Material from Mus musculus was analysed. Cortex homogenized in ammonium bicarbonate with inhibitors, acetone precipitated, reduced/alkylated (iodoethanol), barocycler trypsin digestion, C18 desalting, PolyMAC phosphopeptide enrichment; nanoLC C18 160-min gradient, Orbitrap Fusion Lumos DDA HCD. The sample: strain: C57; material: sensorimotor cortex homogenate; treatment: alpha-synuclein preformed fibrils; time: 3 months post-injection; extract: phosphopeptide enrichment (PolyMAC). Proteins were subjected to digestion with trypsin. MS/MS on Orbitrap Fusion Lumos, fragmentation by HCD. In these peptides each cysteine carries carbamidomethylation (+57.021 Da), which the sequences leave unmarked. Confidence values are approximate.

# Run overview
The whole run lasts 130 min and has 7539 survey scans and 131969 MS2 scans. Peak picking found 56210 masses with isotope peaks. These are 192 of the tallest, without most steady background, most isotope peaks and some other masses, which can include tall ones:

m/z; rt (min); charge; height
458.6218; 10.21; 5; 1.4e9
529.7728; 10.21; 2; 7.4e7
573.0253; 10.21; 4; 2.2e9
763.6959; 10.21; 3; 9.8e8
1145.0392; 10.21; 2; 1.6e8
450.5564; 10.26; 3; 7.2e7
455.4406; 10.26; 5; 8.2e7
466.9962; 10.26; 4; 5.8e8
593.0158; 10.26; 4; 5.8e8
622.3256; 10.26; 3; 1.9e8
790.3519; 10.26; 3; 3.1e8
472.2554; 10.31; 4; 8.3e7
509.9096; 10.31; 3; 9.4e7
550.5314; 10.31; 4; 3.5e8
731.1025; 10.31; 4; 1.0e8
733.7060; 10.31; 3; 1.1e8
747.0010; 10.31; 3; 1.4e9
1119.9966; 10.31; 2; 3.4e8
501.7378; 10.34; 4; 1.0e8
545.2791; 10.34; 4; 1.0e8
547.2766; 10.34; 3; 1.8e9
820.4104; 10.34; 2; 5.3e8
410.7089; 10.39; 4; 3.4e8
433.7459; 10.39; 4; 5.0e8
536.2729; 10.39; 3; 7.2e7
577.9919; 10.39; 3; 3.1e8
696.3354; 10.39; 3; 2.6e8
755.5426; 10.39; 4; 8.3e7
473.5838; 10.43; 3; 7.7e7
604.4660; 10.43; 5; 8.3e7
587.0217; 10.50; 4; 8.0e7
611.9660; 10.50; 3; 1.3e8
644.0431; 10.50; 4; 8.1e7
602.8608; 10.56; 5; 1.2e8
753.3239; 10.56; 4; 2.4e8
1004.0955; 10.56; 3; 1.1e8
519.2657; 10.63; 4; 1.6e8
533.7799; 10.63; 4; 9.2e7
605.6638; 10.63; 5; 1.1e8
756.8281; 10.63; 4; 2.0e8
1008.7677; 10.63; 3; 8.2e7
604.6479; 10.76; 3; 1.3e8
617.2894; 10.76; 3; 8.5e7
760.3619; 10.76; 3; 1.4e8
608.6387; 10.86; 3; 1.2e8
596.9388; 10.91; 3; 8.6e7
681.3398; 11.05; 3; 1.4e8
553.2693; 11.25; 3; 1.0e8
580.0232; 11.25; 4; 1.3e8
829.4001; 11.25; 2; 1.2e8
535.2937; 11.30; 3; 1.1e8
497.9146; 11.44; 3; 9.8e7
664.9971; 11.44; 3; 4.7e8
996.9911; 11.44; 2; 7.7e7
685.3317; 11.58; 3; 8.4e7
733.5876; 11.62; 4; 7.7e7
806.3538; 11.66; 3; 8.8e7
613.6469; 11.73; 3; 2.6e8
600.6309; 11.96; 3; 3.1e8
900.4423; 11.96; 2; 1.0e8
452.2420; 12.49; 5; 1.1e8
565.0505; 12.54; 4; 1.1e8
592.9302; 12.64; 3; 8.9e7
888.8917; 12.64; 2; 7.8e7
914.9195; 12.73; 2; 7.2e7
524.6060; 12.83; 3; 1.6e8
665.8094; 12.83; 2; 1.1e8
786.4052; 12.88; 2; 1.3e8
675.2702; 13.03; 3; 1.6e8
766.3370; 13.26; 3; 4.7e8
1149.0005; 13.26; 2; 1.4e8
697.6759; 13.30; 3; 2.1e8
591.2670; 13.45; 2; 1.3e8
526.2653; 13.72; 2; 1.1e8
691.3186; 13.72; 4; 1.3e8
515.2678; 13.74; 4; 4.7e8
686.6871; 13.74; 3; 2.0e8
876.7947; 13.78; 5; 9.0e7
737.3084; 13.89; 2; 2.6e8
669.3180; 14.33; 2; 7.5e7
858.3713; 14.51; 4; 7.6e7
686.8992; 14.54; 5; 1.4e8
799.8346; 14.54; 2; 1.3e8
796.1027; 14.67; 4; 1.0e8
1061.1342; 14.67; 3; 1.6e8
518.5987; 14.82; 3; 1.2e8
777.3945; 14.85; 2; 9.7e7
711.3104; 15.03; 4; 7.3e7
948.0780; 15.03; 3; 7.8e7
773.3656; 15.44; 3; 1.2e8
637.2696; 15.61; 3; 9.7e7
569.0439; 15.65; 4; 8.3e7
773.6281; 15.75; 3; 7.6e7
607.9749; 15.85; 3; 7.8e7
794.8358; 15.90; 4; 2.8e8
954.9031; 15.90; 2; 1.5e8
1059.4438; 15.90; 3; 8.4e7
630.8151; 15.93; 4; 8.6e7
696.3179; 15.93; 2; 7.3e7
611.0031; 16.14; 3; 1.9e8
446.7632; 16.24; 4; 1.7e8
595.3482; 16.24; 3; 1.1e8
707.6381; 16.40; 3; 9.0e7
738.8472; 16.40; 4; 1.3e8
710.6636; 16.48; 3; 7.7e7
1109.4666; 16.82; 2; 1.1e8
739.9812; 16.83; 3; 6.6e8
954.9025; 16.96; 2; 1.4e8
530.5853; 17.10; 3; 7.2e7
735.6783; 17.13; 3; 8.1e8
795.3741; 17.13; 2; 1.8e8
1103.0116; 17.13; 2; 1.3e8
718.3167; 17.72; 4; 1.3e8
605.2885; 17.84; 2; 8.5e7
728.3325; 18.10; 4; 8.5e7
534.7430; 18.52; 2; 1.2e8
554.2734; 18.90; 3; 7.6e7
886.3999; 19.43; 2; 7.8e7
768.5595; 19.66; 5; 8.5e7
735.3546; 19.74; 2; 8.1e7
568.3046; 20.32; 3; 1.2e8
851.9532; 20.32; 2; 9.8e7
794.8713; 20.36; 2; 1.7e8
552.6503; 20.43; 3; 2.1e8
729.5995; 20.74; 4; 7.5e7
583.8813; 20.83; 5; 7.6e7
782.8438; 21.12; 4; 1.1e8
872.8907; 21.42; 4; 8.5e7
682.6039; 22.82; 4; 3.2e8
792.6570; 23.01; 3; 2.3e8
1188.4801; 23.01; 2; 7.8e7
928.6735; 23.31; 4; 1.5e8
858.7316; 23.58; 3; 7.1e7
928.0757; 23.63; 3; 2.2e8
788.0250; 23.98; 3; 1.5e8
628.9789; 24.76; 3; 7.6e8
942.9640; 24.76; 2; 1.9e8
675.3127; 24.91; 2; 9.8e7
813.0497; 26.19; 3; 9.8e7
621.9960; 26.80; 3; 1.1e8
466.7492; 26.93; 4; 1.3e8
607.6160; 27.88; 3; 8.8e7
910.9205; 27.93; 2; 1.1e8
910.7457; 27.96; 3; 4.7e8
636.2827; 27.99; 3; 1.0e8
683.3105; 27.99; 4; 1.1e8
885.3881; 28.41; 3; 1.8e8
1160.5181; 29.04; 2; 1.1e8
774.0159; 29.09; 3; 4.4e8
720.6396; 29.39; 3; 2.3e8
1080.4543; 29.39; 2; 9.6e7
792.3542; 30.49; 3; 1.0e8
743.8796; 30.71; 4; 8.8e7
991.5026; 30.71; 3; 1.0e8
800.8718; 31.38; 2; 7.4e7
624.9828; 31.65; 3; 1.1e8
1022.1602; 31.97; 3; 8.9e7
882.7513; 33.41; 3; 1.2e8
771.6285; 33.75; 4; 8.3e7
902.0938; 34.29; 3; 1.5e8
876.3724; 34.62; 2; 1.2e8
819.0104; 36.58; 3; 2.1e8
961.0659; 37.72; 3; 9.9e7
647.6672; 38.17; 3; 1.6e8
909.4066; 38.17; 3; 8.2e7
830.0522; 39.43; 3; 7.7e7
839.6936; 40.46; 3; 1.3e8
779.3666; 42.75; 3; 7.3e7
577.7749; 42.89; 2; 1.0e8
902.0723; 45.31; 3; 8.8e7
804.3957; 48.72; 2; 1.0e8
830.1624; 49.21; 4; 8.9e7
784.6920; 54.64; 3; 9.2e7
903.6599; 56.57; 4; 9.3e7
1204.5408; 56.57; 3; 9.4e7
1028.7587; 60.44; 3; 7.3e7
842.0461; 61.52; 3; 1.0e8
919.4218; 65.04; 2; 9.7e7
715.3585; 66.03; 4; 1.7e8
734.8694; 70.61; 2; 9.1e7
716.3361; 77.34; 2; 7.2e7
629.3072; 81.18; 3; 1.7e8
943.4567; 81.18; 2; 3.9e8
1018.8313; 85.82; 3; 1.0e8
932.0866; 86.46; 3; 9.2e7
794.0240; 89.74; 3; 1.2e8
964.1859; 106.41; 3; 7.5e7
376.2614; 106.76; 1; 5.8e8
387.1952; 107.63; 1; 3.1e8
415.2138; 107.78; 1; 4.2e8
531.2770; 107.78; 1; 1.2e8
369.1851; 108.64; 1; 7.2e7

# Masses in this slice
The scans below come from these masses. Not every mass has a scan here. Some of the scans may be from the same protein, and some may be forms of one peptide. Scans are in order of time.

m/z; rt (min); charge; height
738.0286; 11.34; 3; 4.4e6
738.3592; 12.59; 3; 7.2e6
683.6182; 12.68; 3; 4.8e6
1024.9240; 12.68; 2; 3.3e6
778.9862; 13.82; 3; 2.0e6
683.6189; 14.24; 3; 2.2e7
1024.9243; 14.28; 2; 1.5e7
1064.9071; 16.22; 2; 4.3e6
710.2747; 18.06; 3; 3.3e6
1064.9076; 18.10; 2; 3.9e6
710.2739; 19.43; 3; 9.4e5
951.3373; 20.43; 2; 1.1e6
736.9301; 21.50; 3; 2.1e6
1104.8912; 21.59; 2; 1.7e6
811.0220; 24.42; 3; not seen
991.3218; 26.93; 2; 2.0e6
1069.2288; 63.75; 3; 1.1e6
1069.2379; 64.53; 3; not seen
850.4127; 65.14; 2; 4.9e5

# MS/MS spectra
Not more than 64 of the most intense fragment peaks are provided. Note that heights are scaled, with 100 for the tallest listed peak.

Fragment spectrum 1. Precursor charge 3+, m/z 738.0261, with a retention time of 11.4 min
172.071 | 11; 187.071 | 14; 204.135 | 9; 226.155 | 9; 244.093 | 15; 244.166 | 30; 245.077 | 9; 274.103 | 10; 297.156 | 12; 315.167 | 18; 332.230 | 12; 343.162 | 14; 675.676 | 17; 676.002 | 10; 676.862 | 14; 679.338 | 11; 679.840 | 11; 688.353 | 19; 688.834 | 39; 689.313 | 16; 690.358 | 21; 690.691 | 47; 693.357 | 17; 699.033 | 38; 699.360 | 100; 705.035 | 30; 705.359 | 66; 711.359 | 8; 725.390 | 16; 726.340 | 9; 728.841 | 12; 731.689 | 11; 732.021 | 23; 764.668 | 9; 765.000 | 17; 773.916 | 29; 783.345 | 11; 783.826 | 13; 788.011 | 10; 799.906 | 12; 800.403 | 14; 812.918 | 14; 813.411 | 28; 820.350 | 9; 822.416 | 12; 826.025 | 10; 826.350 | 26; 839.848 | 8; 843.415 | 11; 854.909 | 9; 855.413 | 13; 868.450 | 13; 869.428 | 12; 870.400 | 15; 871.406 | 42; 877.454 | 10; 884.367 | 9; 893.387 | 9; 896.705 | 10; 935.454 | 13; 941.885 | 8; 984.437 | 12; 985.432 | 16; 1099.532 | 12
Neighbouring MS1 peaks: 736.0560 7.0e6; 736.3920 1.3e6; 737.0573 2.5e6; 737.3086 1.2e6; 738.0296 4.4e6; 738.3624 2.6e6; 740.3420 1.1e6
Leading candidate: ADGVKPQTNSTKN(+0.98)SSAIT(+79.97)SPK
How sure: about even
Alternative assignments: ADGVKPQTN(+0.98)STKNSSAIT(+79.97)SPK, less likely
Peak labels under the best match: 187.071 (b2) | 226.155 (y2-H2O) | 244.093 (b3) | 244.166 (y2) | 315.167 (a4) | 343.162 (b4) | 676.002 (y19^3+) | 679.338 (b7-NH3) | 705.359 (precursor-H3PO4^3+) | 732.021 (precursor-H2O^3+) | 822.416 (y16-H3PO4^2+) | 870.400 (y8) | 871.406 (y16^2+) | 935.454 (y17^2+) | 985.432 (y9) | 1099.532 (b11)

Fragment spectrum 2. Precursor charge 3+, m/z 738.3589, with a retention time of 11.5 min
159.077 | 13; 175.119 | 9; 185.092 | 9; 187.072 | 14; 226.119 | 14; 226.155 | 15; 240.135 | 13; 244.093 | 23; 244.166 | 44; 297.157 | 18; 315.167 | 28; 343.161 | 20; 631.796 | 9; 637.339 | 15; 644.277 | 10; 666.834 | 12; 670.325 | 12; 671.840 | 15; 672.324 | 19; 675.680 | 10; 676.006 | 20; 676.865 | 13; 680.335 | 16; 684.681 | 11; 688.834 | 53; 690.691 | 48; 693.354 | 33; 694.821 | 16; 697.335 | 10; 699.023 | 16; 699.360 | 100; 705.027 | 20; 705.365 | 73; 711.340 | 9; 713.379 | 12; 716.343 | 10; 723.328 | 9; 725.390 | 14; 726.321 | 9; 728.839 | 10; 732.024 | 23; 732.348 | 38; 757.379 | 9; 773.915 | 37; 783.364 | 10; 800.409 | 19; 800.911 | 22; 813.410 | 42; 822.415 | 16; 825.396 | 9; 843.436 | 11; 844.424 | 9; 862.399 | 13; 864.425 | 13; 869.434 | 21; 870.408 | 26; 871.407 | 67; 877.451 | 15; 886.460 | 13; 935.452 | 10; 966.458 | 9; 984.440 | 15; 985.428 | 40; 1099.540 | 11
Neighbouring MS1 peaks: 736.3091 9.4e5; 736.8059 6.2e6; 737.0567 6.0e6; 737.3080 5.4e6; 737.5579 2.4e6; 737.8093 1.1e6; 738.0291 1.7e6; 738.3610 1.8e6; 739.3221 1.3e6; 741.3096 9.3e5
Leading candidate: ADGVKPQTNSTKN(+0.98)SSAITS(+79.97)PK at M+1
How sure: about even
Alternative assignments: ADGVKPQTN(+0.98)STKNSSAITS(+79.97)PK at M+1, less likely; ADGVKPQ(+0.98)TNSTKNSSAITS(+79.97)PK at M+1, less likely
Peak labels under the best match: 159.077 (a2) | 187.072 (b2) | 226.155 (y2-H2O) | 244.093 (b3) | 244.166 (y2) | 315.167 (a4) | 343.161 (b4) | 671.840 (b13^2+) | 676.006 (y19^3+) | 705.365 (precursor-H3PO4^3+) | 732.024 (precursor-H2O^3+) | 732.348 (precursor-NH3^3+) | 783.364 (y7) | 822.415 (y16-H3PO4^2+) | 862.399 (y16-H2O^2+) | 870.408 (y8) | 871.407 (y16^2+) | 886.460 (y17-H3PO4^2+) | 935.452 (y17^2+) | 985.428 (y9) | 1099.540 (b11)

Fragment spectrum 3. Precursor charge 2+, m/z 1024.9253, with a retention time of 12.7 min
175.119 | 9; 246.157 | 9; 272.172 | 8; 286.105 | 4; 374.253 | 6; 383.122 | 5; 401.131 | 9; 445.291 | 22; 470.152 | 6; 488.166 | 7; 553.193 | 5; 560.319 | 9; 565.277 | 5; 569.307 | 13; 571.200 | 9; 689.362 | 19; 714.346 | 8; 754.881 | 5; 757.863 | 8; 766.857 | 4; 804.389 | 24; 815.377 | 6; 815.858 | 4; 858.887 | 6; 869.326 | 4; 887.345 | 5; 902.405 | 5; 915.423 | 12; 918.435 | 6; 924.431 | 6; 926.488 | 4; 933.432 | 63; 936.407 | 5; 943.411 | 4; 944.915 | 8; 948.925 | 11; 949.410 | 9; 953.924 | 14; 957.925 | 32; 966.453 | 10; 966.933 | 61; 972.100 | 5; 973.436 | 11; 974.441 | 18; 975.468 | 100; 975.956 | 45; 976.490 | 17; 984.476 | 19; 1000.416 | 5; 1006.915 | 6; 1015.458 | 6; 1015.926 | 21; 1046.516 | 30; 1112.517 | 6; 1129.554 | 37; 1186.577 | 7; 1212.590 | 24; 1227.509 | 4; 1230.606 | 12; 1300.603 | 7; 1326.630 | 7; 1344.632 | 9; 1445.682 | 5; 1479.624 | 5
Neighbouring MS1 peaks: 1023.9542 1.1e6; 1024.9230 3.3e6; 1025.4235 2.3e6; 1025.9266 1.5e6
Leading candidate: ESSDSTNTT(+79.97)IEDEDAKAR
How sure: highly likely
Alternative assignments: none
Peak labels: 175.119 (y1) | 246.157 (y2) | 286.105 (b3-H2O) | 374.253 (y3) | 401.131 (b4-H2O) | 445.291 (y4) | 488.166 (b5-H2O) | 560.319 (y5) | 565.277 (y10-H3PO4^2+) | 689.362 (y6) | 804.389 (y7) | 815.858 (y14^2+) | 915.423 (y8-H2O) | 933.432 (y8) | 1015.926 (precursor-H2O^2+) | 1046.516 (y9) | 1129.554 (y10-H3PO4) | 1230.606 (y11-H3PO4) | 1445.682 (y13-H3PO4)

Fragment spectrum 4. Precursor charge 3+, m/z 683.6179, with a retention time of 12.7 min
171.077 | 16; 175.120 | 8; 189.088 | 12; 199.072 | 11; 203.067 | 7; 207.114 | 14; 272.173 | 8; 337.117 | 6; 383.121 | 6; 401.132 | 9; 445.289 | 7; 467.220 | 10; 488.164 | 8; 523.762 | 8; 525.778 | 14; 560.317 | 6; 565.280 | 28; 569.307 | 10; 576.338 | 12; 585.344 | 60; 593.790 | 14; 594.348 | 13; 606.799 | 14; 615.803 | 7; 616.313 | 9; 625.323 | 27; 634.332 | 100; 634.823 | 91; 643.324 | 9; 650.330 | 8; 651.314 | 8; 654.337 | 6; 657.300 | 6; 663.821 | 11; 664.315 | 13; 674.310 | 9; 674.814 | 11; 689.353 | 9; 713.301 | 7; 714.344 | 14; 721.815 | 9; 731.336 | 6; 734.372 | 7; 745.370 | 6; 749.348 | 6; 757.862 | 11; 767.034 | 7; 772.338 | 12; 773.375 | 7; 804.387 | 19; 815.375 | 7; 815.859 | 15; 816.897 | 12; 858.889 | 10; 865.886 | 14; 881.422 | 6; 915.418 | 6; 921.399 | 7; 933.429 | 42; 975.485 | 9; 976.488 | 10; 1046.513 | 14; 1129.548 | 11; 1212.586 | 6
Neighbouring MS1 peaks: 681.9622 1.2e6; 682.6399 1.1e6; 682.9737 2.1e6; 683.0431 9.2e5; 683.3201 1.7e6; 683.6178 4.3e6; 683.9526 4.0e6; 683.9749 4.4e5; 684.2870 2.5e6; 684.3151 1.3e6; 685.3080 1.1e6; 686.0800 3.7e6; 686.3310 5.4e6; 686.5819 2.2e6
The same neutral mass as scan 3, in a different charge state and at about the same time. Shared peaks include that scan's y1, y4, y5, y6, y7, y8, y9 and y14^2+.
Leading candidate: ESSDSTNTT(+79.97)IEDEDAKAR
How sure: highly likely
Alternative assignments: ESSDSTNT(+79.97)TIEDEDAKAR, less likely
Peak labels under the best match: 175.120 (y1) | 189.088 (a2) | 199.072 (b2-H2O) | 401.132 (b4-H2O) | 445.289 (y4) | 467.220 (y8^2+) | 488.164 (b5-H2O) | 523.762 (y9^2+) | 560.317 (y5) | 565.280 (y10-H3PO4^2+) | 615.803 (y11-H3PO4^2+) | 689.353 (y6) | 713.301 (y12-NH3^2+) | 721.815 (y12^2+) | 772.338 (y13^2+) | 804.387 (y7) | 815.859 (y14^2+) | 915.418 (y8-H2O) | 933.429 (y8) | 1046.513 (y9) | 1129.548 (y10-H3PO4)

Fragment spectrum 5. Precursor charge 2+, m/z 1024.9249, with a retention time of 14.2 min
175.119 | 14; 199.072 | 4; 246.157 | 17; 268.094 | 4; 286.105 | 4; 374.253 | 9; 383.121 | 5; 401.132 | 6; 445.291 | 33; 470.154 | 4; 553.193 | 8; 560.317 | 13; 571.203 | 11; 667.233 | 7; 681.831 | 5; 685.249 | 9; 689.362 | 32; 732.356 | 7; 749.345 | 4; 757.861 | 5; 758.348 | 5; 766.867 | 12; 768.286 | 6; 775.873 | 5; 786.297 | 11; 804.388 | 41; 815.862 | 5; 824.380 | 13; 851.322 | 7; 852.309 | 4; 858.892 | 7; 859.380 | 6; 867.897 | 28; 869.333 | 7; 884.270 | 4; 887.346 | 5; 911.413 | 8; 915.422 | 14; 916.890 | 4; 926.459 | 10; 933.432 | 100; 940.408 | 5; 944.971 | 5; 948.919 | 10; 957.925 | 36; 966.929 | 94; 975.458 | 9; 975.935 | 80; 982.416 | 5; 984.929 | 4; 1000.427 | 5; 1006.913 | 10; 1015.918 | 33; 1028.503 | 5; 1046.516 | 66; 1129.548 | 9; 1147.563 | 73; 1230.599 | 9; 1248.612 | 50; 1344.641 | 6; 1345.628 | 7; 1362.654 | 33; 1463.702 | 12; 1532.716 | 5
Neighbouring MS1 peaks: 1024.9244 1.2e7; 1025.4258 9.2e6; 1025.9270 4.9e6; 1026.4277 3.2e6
Same precursor as scan 3, but 2 min later. A modification may sit on another residue here, which would move the fragments between the two sites. Shared peaks include that scan's y3, y4, y5, y6, y7, y8, y9 and y14^2+.
Leading candidate: ESSDS(+79.97)TNTTIEDEDAKAR
How sure: almost certain
Alternative assignments: none
Peak labels: 175.119 (y1) | 199.072 (b2-H2O) | 246.157 (y2) | 286.105 (b3-H2O) | 374.253 (y3) | 401.132 (b4-H2O) | 445.291 (y4) | 560.317 (y5) | 681.831 (y12^2+) | 689.362 (y6) | 732.356 (y13^2+) | 766.867 (y14-H3PO4^2+) | 804.388 (y7) | 815.862 (y14^2+) | 824.380 (y15-H3PO4^2+) | 867.897 (y16-H3PO4^2+) | 884.270 (b8-H2O) | 911.413 (y17-H3PO4^2+) | 915.422 (y8-H2O) | 916.890 (y16^2+) | 933.432 (y8) | 975.935 (precursor-H3PO4^2+) | 1015.918 (precursor-H2O^2+) | 1028.503 (y9-H2O) | 1046.516 (y9) | 1129.548 (y10-H2O) | 1147.563 (y10) | 1230.599 (y11-H2O) | 1248.612 (y11) | 1344.641 (y12-H2O) | 1345.628 (y12-NH3) | 1362.654 (y12) | 1463.702 (y13) | 1532.716 (y14-H3PO4)

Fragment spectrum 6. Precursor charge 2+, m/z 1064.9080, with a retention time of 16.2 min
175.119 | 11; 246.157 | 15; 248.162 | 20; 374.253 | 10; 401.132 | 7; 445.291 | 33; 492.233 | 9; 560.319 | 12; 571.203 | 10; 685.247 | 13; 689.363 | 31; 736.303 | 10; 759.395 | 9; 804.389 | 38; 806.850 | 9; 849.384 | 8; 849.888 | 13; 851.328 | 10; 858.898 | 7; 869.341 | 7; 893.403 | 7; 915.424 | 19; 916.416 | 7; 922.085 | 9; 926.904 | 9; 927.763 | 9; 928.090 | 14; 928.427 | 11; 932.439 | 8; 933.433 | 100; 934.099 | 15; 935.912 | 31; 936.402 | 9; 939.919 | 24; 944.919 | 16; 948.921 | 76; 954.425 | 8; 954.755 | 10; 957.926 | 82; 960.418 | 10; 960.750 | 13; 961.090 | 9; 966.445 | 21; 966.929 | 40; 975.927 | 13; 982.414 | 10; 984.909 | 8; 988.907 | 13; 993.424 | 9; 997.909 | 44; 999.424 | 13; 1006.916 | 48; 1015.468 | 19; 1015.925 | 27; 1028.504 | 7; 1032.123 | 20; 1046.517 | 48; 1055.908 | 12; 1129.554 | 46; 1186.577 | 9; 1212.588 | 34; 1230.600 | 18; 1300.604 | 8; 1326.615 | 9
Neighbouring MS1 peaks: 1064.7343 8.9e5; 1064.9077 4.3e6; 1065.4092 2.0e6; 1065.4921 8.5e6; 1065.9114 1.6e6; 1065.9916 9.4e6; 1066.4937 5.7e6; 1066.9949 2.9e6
Relative to scan 3, the neutral mass is about 79.97 Da heavier. Recurring here: scan 3's y2, y3, y4, y5, y6, y7, y8 and y9.
Leading candidate: ESSDS(+79.97)TNTT(+79.97)IEDEDAKAR
How sure: more likely than not
Alternative assignments: ESSDST(+79.97)NTT(+79.97)IEDEDAKAR, less likely
Peak labels under the best match: 175.119 (y1) | 246.157 (y2) | 374.253 (y3) | 401.132 (b4-H2O) | 445.291 (y4) | 560.319 (y5) | 689.363 (y6) | 804.389 (y7) | 806.850 (y14-H3PO4^2+) | 915.424 (y8-H2O) | 933.433 (y8) | 1015.925 (precursor-H3PO4^2+) | 1028.504 (y9-H2O) | 1046.517 (y9) | 1055.908 (precursor-H2O^2+) | 1129.554 (y10-H3PO4) | 1230.600 (y11-H3PO4)

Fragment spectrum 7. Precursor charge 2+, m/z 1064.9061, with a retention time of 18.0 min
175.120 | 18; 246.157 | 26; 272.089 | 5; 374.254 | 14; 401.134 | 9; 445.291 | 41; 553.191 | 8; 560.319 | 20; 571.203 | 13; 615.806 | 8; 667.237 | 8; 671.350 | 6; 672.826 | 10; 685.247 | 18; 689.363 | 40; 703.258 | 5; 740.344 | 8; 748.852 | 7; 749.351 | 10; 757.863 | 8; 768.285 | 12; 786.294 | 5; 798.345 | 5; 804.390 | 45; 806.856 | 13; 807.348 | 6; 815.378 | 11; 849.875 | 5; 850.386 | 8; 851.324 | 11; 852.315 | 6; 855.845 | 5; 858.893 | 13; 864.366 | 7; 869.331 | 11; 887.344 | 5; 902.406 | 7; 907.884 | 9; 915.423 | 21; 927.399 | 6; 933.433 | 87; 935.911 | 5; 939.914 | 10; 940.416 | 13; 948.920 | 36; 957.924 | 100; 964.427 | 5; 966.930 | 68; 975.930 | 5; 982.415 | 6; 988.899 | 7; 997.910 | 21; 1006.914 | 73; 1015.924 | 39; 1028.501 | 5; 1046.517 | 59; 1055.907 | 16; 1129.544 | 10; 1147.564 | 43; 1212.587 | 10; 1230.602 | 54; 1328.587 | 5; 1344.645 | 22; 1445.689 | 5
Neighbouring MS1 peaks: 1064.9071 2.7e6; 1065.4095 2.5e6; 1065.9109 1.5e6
Compared with scan 3, this peptide measures about 79.96 Da heavier. Shared peaks include that scan's y2, y3, y4, y5, y6, y7, y8 and y9. Shifted by that mass, divided by the ion's charge: scan 3's y14^2+ to 855.845.
Leading candidate: ESSDS(+79.97)TNT(+79.97)TIEDEDAKAR
How sure: highly likely
Alternative assignments: ESSDS(+79.97)TNTT(+79.97)IEDEDAKAR, less likely
Peak labels under the best match: 175.120 (y1) | 246.157 (y2) | 374.254 (y3) | 401.134 (b4-H2O) | 445.291 (y4) | 560.319 (y5) | 615.806 (y11-H3PO4^2+) | 671.350 (y6-H2O) | 672.826 (y12-H3PO4^2+) | 689.363 (y6) | 703.258 (b7-H3PO4) | 804.390 (y7) | 806.856 (y14-H3PO4^2+) | 855.845 (y14^2+) | 864.366 (y15-H3PO4^2+) | 907.884 (y16-H3PO4^2+) | 915.423 (y8-H2O) | 933.433 (y8) | 1015.924 (precursor-H3PO4^2+) | 1028.501 (y9-H2O) | 1046.517 (y9) | 1055.907 (precursor-H2O^2+) | 1147.564 (y10) | 1230.602 (y11-H3PO4) | 1328.587 (y11) | 1344.645 (y12-H3PO4) | 1445.689 (y13-H3PO4)

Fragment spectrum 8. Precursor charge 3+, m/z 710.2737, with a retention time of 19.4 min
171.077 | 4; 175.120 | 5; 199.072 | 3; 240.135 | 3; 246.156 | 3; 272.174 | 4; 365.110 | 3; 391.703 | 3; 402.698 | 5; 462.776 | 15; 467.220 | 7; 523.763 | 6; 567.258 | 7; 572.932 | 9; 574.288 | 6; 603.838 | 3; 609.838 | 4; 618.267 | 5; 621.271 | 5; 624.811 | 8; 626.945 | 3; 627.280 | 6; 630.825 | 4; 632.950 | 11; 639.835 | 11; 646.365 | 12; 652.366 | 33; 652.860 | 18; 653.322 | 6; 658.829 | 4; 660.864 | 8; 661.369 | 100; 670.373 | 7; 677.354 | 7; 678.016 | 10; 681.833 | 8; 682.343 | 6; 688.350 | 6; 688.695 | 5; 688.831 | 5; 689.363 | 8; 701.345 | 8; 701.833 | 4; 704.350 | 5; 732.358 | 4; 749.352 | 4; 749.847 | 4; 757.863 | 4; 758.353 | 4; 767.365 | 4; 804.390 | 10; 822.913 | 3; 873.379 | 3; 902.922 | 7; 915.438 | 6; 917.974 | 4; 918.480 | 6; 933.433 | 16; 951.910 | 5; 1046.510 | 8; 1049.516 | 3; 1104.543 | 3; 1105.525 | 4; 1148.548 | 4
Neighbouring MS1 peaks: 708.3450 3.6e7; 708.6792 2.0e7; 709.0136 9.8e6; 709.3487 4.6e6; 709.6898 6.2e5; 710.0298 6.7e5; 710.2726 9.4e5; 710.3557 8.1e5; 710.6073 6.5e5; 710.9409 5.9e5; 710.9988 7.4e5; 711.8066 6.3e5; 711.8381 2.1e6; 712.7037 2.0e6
Leading candidate: ES(+79.97)SDS(+79.97)TNTTIEDEDAKAR
How sure: about even
Alternative assignments: ES(+79.97)S(+79.97)DSTNTTIEDEDAKAR, less likely; ESS(+79.97)DS(+79.97)TNTTIEDEDAKAR, less likely
Peak labels under the best match: 175.120 (y1) | 199.072 (b2-H3PO4) | 246.156 (y2) | 402.698 (y7^2+) | 467.220 (y8^2+) | 523.763 (y9^2+) | 574.288 (y10^2+) | 624.811 (y11^2+) | 681.833 (y12^2+) | 689.363 (y6) | 732.358 (y13^2+) | 804.390 (y7) | 873.379 (y15^2+) | 933.433 (y8) | 1046.510 (y9)

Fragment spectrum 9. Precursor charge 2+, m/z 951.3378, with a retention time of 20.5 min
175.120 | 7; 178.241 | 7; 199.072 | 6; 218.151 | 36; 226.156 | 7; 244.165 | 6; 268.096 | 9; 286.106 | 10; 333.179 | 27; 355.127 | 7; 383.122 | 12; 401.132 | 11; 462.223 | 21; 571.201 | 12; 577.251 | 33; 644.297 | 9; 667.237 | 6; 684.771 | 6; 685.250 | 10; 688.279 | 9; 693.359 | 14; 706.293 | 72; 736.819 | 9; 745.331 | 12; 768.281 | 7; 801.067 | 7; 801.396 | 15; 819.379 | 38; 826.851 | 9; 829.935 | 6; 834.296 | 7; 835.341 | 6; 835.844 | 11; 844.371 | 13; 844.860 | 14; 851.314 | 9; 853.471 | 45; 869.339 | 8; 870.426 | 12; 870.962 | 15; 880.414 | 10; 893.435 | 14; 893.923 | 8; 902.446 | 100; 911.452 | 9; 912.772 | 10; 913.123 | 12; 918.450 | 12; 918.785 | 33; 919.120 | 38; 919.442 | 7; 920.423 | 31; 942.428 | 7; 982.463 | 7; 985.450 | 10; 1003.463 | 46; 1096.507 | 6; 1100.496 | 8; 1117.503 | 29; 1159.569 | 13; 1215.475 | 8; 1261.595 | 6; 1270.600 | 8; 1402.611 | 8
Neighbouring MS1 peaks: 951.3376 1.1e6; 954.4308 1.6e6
Leading candidate: ES(+79.97)SDSTNT(+79.97)TIEDEDAK
How sure: less likely
Alternative assignments: ESS(+79.97)DSTNT(+79.97)TIEDEDAK, less likely; ESSDS(+79.97)TNT(+79.97)TIEDEDAK, less likely
Peak labels under the best match: 199.072 (b2-H3PO4) | 218.151 (y2) | 286.106 (b3-H3PO4) | 333.179 (y3) | 401.132 (b4-H3PO4) | 462.223 (y4) | 577.251 (y5) | 688.279 (y6-H2O) | 706.293 (y6) | 819.379 (y7) | 920.423 (y8) | 1003.463 (y9-H3PO4) | 1117.503 (y10-H3PO4) | 1215.475 (y10)

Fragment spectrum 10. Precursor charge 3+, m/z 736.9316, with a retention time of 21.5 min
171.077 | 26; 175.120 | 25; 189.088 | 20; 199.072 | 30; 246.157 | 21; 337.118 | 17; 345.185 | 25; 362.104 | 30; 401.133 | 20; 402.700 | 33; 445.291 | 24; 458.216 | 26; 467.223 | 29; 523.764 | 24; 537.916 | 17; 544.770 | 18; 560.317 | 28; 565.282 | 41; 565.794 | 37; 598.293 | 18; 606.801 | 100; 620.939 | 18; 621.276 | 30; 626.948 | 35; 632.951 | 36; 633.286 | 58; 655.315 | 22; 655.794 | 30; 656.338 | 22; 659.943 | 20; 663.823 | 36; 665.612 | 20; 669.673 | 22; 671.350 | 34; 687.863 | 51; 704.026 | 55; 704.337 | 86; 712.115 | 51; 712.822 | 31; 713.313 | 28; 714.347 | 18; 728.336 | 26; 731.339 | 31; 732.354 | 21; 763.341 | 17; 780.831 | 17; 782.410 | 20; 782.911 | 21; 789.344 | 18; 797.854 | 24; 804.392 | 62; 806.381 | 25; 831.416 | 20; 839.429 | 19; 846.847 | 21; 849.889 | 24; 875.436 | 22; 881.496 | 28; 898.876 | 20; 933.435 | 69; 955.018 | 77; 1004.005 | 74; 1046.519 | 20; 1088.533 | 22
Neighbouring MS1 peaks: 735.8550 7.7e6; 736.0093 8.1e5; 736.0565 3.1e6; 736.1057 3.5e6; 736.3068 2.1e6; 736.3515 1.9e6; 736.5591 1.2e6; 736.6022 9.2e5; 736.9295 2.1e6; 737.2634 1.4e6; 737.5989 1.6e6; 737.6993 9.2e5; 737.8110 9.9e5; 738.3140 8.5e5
Leading candidate: ESSDS(+79.97)TNT(+79.97)T(+79.97)IEDEDAKAR
How sure: less likely
Alternative assignments: ESS(+79.97)DSTNT(+79.97)T(+79.97)IEDEDAKAR, less likely; ES(+79.97)SDSTNT(+79.97)T(+79.97)IEDEDAKAR, less likely
Peak labels under the best match: 175.120 (y1) | 189.088 (a2) | 199.072 (b2-H2O) | 246.157 (y2) | 345.185 (y6^2+) | 401.133 (b4-H2O) | 402.700 (y7^2+) | 445.291 (y4) | 458.216 (y8-H2O^2+) | 467.223 (y8^2+) | 523.764 (y9^2+) | 560.317 (y5) | 565.282 (y10-H3PO4^2+) | 655.794 (y11-H3PO4^2+) | 671.350 (y6-H2O) | 763.341 (y13-H3PO4^2+) | 804.392 (y7) | 933.435 (y8) | 1046.519 (y9)

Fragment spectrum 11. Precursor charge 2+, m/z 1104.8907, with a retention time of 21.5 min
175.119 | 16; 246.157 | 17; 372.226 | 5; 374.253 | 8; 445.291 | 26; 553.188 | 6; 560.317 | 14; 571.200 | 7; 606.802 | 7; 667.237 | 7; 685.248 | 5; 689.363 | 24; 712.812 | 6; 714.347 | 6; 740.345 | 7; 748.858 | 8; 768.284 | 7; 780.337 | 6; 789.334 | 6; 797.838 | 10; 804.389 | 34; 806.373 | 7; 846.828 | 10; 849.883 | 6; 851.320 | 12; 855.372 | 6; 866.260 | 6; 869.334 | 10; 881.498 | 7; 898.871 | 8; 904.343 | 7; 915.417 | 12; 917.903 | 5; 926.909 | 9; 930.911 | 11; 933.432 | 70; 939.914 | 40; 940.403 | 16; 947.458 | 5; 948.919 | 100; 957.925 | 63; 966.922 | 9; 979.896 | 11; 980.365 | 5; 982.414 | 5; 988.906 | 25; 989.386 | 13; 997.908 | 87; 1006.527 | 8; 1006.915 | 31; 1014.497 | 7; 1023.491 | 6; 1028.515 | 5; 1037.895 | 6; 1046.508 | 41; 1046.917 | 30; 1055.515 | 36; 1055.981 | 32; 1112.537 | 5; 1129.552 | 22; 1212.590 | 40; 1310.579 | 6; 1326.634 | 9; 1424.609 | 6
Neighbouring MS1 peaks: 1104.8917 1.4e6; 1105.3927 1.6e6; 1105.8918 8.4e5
Compared with scan 7, the neutral mass is about 79.97 Da heavier. The peaks in common include scan 7's y2, y3, y4, y5, y6, y7, y8 and y9.
Leading candidate: ESSDS(+79.97)TNT(+79.97)T(+79.97)IEDEDAKAR
How sure: more likely than not
Alternative assignments: ESSDST(+79.97)NT(+79.97)T(+79.97)IEDEDAKAR, less likely
Peak labels under the best match: 175.119 (y1) | 246.157 (y2) | 374.253 (y3) | 445.291 (y4) | 560.317 (y5) | 689.363 (y6) | 712.812 (y12-H3PO4^2+) | 804.389 (y7) | 846.828 (y14-H3PO4^2+) | 904.343 (y15-H3PO4^2+) | 915.417 (y8-H2O) | 933.432 (y8) | 1046.508 (y9) | 1129.552 (y10-H3PO4) | 1310.579 (y11-H3PO4) | 1424.609 (y12-H3PO4)

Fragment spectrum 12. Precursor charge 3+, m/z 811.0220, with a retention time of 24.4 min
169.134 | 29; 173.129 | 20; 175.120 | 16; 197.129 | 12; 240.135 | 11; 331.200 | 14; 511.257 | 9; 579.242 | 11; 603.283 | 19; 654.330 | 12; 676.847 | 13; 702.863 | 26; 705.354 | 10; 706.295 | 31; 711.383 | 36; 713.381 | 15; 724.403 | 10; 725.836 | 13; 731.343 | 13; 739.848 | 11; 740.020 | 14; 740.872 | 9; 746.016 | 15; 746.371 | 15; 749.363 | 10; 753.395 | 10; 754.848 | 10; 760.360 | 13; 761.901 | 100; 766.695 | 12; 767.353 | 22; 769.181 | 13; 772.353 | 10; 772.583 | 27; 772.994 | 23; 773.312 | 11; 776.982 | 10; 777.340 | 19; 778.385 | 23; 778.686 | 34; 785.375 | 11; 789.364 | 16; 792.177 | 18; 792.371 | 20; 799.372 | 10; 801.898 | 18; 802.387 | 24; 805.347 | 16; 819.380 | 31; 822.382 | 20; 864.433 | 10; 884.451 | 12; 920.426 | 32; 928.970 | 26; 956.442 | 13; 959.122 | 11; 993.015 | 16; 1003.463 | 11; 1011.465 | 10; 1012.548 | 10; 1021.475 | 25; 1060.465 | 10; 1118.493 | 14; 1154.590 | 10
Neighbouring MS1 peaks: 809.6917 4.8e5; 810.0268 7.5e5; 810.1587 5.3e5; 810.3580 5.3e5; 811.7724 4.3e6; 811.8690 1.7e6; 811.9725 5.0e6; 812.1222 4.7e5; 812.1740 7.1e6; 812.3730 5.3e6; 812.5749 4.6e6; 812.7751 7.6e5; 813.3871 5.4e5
Leading candidate: PVDGIKESS(+79.97)DSTNTTIEDEDAK
How sure: less likely
Alternative assignments: PVDGIKES(+79.97)SDSTNTTIEDEDAK, less likely; PVDGIKESSDS(+79.97)TNTTIEDEDAK, less likely
Peak labels under the best match: 169.134 (a2) | 197.129 (b2) | 706.295 (y6) | 805.347 (precursor-NH3^3+) | 819.380 (y7) | 920.426 (y8) | 1003.463 (y9-H2O) | 1011.465 (y19-H3PO4^2+) | 1021.475 (y9) | 1060.465 (y19^2+) | 1118.493 (y10-NH3)

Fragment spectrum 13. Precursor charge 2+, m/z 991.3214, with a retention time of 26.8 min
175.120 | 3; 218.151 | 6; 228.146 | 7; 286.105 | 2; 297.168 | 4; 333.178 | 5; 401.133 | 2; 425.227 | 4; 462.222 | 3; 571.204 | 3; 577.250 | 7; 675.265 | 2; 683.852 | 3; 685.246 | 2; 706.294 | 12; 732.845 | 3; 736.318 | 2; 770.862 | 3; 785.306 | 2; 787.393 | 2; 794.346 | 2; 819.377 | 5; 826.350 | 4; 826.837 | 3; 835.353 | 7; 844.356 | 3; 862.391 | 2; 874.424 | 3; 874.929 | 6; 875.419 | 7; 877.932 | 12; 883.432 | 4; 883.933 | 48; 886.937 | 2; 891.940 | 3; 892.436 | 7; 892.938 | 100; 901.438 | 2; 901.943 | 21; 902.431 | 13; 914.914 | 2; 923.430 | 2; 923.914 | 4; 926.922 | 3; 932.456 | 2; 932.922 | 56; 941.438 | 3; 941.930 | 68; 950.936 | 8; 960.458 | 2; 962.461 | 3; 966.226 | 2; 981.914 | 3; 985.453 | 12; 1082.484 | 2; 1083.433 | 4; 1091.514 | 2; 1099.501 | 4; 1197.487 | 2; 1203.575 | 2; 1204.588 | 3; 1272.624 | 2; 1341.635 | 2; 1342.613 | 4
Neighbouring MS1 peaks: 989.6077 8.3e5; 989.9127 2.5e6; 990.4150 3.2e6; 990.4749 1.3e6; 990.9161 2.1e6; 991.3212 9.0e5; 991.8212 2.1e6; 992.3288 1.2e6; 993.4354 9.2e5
Leading candidate: ESS(+79.97)DSTNT(+79.97)T(+79.97)IEDEDAK
How sure: less likely
Alternative assignments: ES(+79.97)SDSTNT(+79.97)T(+79.97)IEDEDAK, less likely; ES(+79.97)SDS(+79.97)TNTT(+79.97)IEDEDAK, less likely; ESSDS(+79.97)TNT(+79.97)T(+79.97)IEDEDAK, less likely
Peak labels under the best match: 218.151 (y2) | 286.105 (b3-H3PO4) | 333.178 (y3) | 401.133 (b4-H3PO4) | 462.222 (y4) | 577.250 (y5) | 706.294 (y6) | 819.377 (y7) | 1083.433 (y9-H3PO4)

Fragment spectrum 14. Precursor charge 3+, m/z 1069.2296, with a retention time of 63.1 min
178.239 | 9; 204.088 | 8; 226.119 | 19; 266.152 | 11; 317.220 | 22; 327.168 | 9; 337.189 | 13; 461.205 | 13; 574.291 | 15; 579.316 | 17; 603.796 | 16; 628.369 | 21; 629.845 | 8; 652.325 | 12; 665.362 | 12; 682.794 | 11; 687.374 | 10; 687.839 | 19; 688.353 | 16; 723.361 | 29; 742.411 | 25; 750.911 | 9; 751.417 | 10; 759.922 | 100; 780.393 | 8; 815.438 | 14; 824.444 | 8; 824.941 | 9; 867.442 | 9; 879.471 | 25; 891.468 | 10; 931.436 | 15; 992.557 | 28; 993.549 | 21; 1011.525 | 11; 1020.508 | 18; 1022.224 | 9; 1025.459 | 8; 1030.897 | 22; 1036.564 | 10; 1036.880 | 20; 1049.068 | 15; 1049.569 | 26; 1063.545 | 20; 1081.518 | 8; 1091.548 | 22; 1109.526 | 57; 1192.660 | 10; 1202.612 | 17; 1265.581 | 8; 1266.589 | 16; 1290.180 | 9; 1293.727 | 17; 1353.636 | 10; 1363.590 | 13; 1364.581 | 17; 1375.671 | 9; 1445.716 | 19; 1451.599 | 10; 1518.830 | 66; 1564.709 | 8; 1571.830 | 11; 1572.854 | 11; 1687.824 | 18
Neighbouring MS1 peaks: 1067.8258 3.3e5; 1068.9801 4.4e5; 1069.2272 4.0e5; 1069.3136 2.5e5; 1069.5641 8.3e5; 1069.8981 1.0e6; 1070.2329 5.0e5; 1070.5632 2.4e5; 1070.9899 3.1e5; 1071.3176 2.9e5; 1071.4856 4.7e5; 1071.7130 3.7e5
Leading candidate: SSAITS(+79.97)PKGSLPPAALEPQTTVIHNPVDGIK
How sure: less likely
Alternative assignments: S(+79.97)SAITSPKGSLPPAALEPQTTVIHNPVDGIK, less likely; SSAIT(+79.97)SPKGSLPPAALEPQTTVIHNPVDGIK, less likely; SS(+79.97)AITSPKGSLPPAALEPQTTVIHNPVDGIK, less likely
Peak labels under the best match: 226.119 (int PQ) | 266.152 (int PPA) | 317.220 (y3) | 327.168 (int PQT) | 337.189 (int PPAA) | 579.316 (int PPAALE) | 603.796 (b12^2+) | 628.369 (y6) | 652.325 (b13^2+) | 687.839 (b14^2+) | 723.361 (b15^2+) | 742.411 (y7) | 750.911 (y14-H2O^2+) | 751.417 (y14-NH3^2+) | 759.922 (y14^2+) | 815.438 (y15-H2O^2+) | 824.444 (y15^2+) | 824.941 (y15^2+ 13C) | 879.471 (y8) | 992.557 (y9) | 1036.564 (precursor-H3PO4^3+) | 1049.068 (y20^2+) | 1049.569 (y20^2+ 13C) | 1063.545 (precursor-NH3^3+) | 1109.526 (b11) | 1192.660 (y11) | 1293.727 (y12) | 1445.716 (b15) | 1518.830 (y14) | 1687.824 (b17)

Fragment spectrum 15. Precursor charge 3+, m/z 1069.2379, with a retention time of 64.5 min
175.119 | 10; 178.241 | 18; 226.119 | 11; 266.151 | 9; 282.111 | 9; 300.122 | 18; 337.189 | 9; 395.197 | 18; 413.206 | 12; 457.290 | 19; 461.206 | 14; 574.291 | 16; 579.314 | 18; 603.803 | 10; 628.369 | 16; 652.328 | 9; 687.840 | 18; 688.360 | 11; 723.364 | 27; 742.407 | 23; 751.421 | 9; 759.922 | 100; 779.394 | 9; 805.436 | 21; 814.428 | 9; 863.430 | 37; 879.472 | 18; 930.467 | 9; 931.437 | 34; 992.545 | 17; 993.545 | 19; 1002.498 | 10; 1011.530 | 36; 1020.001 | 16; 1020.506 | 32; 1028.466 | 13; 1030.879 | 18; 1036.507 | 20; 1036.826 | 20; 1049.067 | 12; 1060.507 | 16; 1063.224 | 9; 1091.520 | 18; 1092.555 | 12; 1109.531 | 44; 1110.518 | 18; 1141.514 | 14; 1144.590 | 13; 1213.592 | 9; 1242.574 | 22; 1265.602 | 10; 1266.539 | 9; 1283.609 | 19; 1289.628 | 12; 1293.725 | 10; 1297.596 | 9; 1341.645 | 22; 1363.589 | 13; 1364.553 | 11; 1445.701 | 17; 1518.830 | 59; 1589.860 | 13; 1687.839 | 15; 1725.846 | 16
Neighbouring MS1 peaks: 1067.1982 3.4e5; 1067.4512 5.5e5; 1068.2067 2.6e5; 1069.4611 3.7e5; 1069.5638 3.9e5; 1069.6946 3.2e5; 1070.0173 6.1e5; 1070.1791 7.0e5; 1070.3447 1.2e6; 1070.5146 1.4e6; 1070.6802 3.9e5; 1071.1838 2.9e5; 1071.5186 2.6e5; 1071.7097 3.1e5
Leading candidate: S(+79.97)SAITSPKGSLPPAALEPQTTVIHNPVDGIK
How sure: about even
Alternative assignments: SSAITS(+79.97)PKGSLPPAALEPQTTVIHNPVDGIK, less likely; SSAIT(+79.97)SPKGSLPPAALEPQTTVIHNPVDGIK, less likely; SS(+79.97)AITSPKGSLPPAALEPQTTVIHNPVDGIK, less likely
Peak labels under the best match: 226.119 (int PQ) | 266.151 (int PPA) | 337.189 (int PPAA) | 579.314 (int PPAALE) | 603.803 (b12^2+) | 628.369 (y6) | 652.328 (b13^2+) | 687.840 (b14^2+) | 723.364 (b15^2+) | 742.407 (y7) | 759.922 (y14^2+) | 879.472 (y8) | 992.545 (y9) | 993.545 (y9 13C) | 1011.530 (b11-H3PO4) | 1049.067 (y20^2+) | 1063.224 (precursor-H2O^3+) | 1091.520 (b11-H2O) | 1109.531 (b11) | 1289.628 (b25^2+) | 1293.725 (y12) | 1445.701 (b15) | 1518.830 (y14) | 1589.860 (b17-H3PO4) | 1687.839 (b17)

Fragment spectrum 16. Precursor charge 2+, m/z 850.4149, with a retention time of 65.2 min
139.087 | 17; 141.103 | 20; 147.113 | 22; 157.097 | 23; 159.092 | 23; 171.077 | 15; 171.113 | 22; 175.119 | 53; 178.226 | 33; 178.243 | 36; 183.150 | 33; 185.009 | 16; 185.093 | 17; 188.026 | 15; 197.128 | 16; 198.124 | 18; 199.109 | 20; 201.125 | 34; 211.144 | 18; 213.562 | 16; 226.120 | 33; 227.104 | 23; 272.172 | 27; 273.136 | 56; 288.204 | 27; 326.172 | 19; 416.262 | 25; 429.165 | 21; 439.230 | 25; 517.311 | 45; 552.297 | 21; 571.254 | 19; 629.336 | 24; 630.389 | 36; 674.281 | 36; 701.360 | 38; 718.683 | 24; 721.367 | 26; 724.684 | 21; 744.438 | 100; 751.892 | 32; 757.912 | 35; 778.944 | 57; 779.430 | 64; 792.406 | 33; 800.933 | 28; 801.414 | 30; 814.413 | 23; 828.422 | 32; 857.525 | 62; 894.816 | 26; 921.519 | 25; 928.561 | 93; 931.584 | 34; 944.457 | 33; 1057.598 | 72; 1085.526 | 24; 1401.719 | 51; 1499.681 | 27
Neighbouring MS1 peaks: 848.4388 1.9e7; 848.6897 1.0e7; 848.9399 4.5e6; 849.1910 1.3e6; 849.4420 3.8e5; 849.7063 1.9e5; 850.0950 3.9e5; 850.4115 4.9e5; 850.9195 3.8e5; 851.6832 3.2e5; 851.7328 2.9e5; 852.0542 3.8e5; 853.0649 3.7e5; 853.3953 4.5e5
Leading candidate: VTSGS(+79.97)MEALNLTQLR
How sure: highly likely
Alternative assignments: VTS(+79.97)GSMEALNLTQLR, less likely
Peak labels under the best match: 175.119 (y1) | 201.125 (b2) | 288.204 (y2) | 416.262 (y3) | 517.311 (y4) | 629.336 (y11-H3PO4^2+) | 630.389 (y5) | 674.281 (b7-H3PO4) | 701.360 (y13-H3PO4^2+) | 744.438 (y6) | 751.892 (y14-H3PO4^2+) | 801.414 (precursor-H3PO4^2+) | 857.525 (y7) | 928.561 (y8) | 1057.598 (y9) | 1085.526 (b11-H3PO4) | 1401.719 (y13-H3PO4) | 1499.681 (y13)

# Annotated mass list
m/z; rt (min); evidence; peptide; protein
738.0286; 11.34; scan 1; ADGVKPQTNSTKN(+0.98)SSAIT(+79.97)SPK (only a guess); Camk2b, if the peptide is right
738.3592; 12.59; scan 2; ADGVKPQTNSTKN(+0.98)SSAITS(+79.97)PK at M+1 (uncertain); Camk2b, if the peptide is right
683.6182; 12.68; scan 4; ESSDSTNTT(+79.97)IEDEDAKAR (site uncertain); Camk2b
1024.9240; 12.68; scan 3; ESSDSTNTT(+79.97)IEDEDAKAR; Camk2b
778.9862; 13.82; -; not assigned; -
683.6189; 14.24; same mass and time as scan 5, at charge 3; ESSDS(+79.97)TNTTIEDEDAKAR; Camk2b
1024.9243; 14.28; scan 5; ESSDS(+79.97)TNTTIEDEDAKAR; Camk2b
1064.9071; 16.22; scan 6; ESSDS(+79.97)TNTT(+79.97)IEDEDAKAR (site uncertain); Camk2b
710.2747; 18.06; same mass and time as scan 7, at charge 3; ESSDS(+79.97)TNT(+79.97)TIEDEDAKAR (site uncertain); Camk2b
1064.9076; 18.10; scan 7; ESSDS(+79.97)TNT(+79.97)TIEDEDAKAR (site uncertain); Camk2b
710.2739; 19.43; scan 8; ES(+79.97)SDS(+79.97)TNTTIEDEDAKAR (site uncertain); Camk2b
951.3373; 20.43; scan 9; ES(+79.97)SDSTNT(+79.97)TIEDEDAK (site uncertain); Camk2b
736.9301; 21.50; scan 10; ESSDS(+79.97)TNT(+79.97)T(+79.97)IEDEDAKAR (only a guess); Camk2b, if the peptide is right
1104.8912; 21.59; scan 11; ESSDS(+79.97)TNT(+79.97)T(+79.97)IEDEDAKAR (site uncertain); Camk2b
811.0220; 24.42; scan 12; PVDGIKESS(+79.97)DSTNTTIEDEDAK (site uncertain); Camk2b
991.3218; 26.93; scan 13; ESS(+79.97)DSTNT(+79.97)T(+79.97)IEDEDAK (only a guess); Camk2b, if the peptide is right
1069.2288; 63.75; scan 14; SSAITS(+79.97)PKGSLPPAALEPQTTVIHNPVDGIK (site uncertain); Camk2b
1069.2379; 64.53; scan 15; S(+79.97)SAITSPKGSLPPAALEPQTTVIHNPVDGIK (site uncertain); Camk2b
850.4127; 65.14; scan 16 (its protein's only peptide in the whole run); VTSGS(+79.97)MEALNLTQLR (site uncertain); Ppfia4 (rests on one peptide)

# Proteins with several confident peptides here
- Scans 3, 4, 5, 6, 7, 8, 9, 11, 12, 14 and 15: 4 peptides of Calcium/calmodulin-dependent protein kinase type II subunit beta (Camk2b, P28652). These scans cover residues 362-410 of its 542 residues. Scans 1, 2, 10 and 13 may belong here too.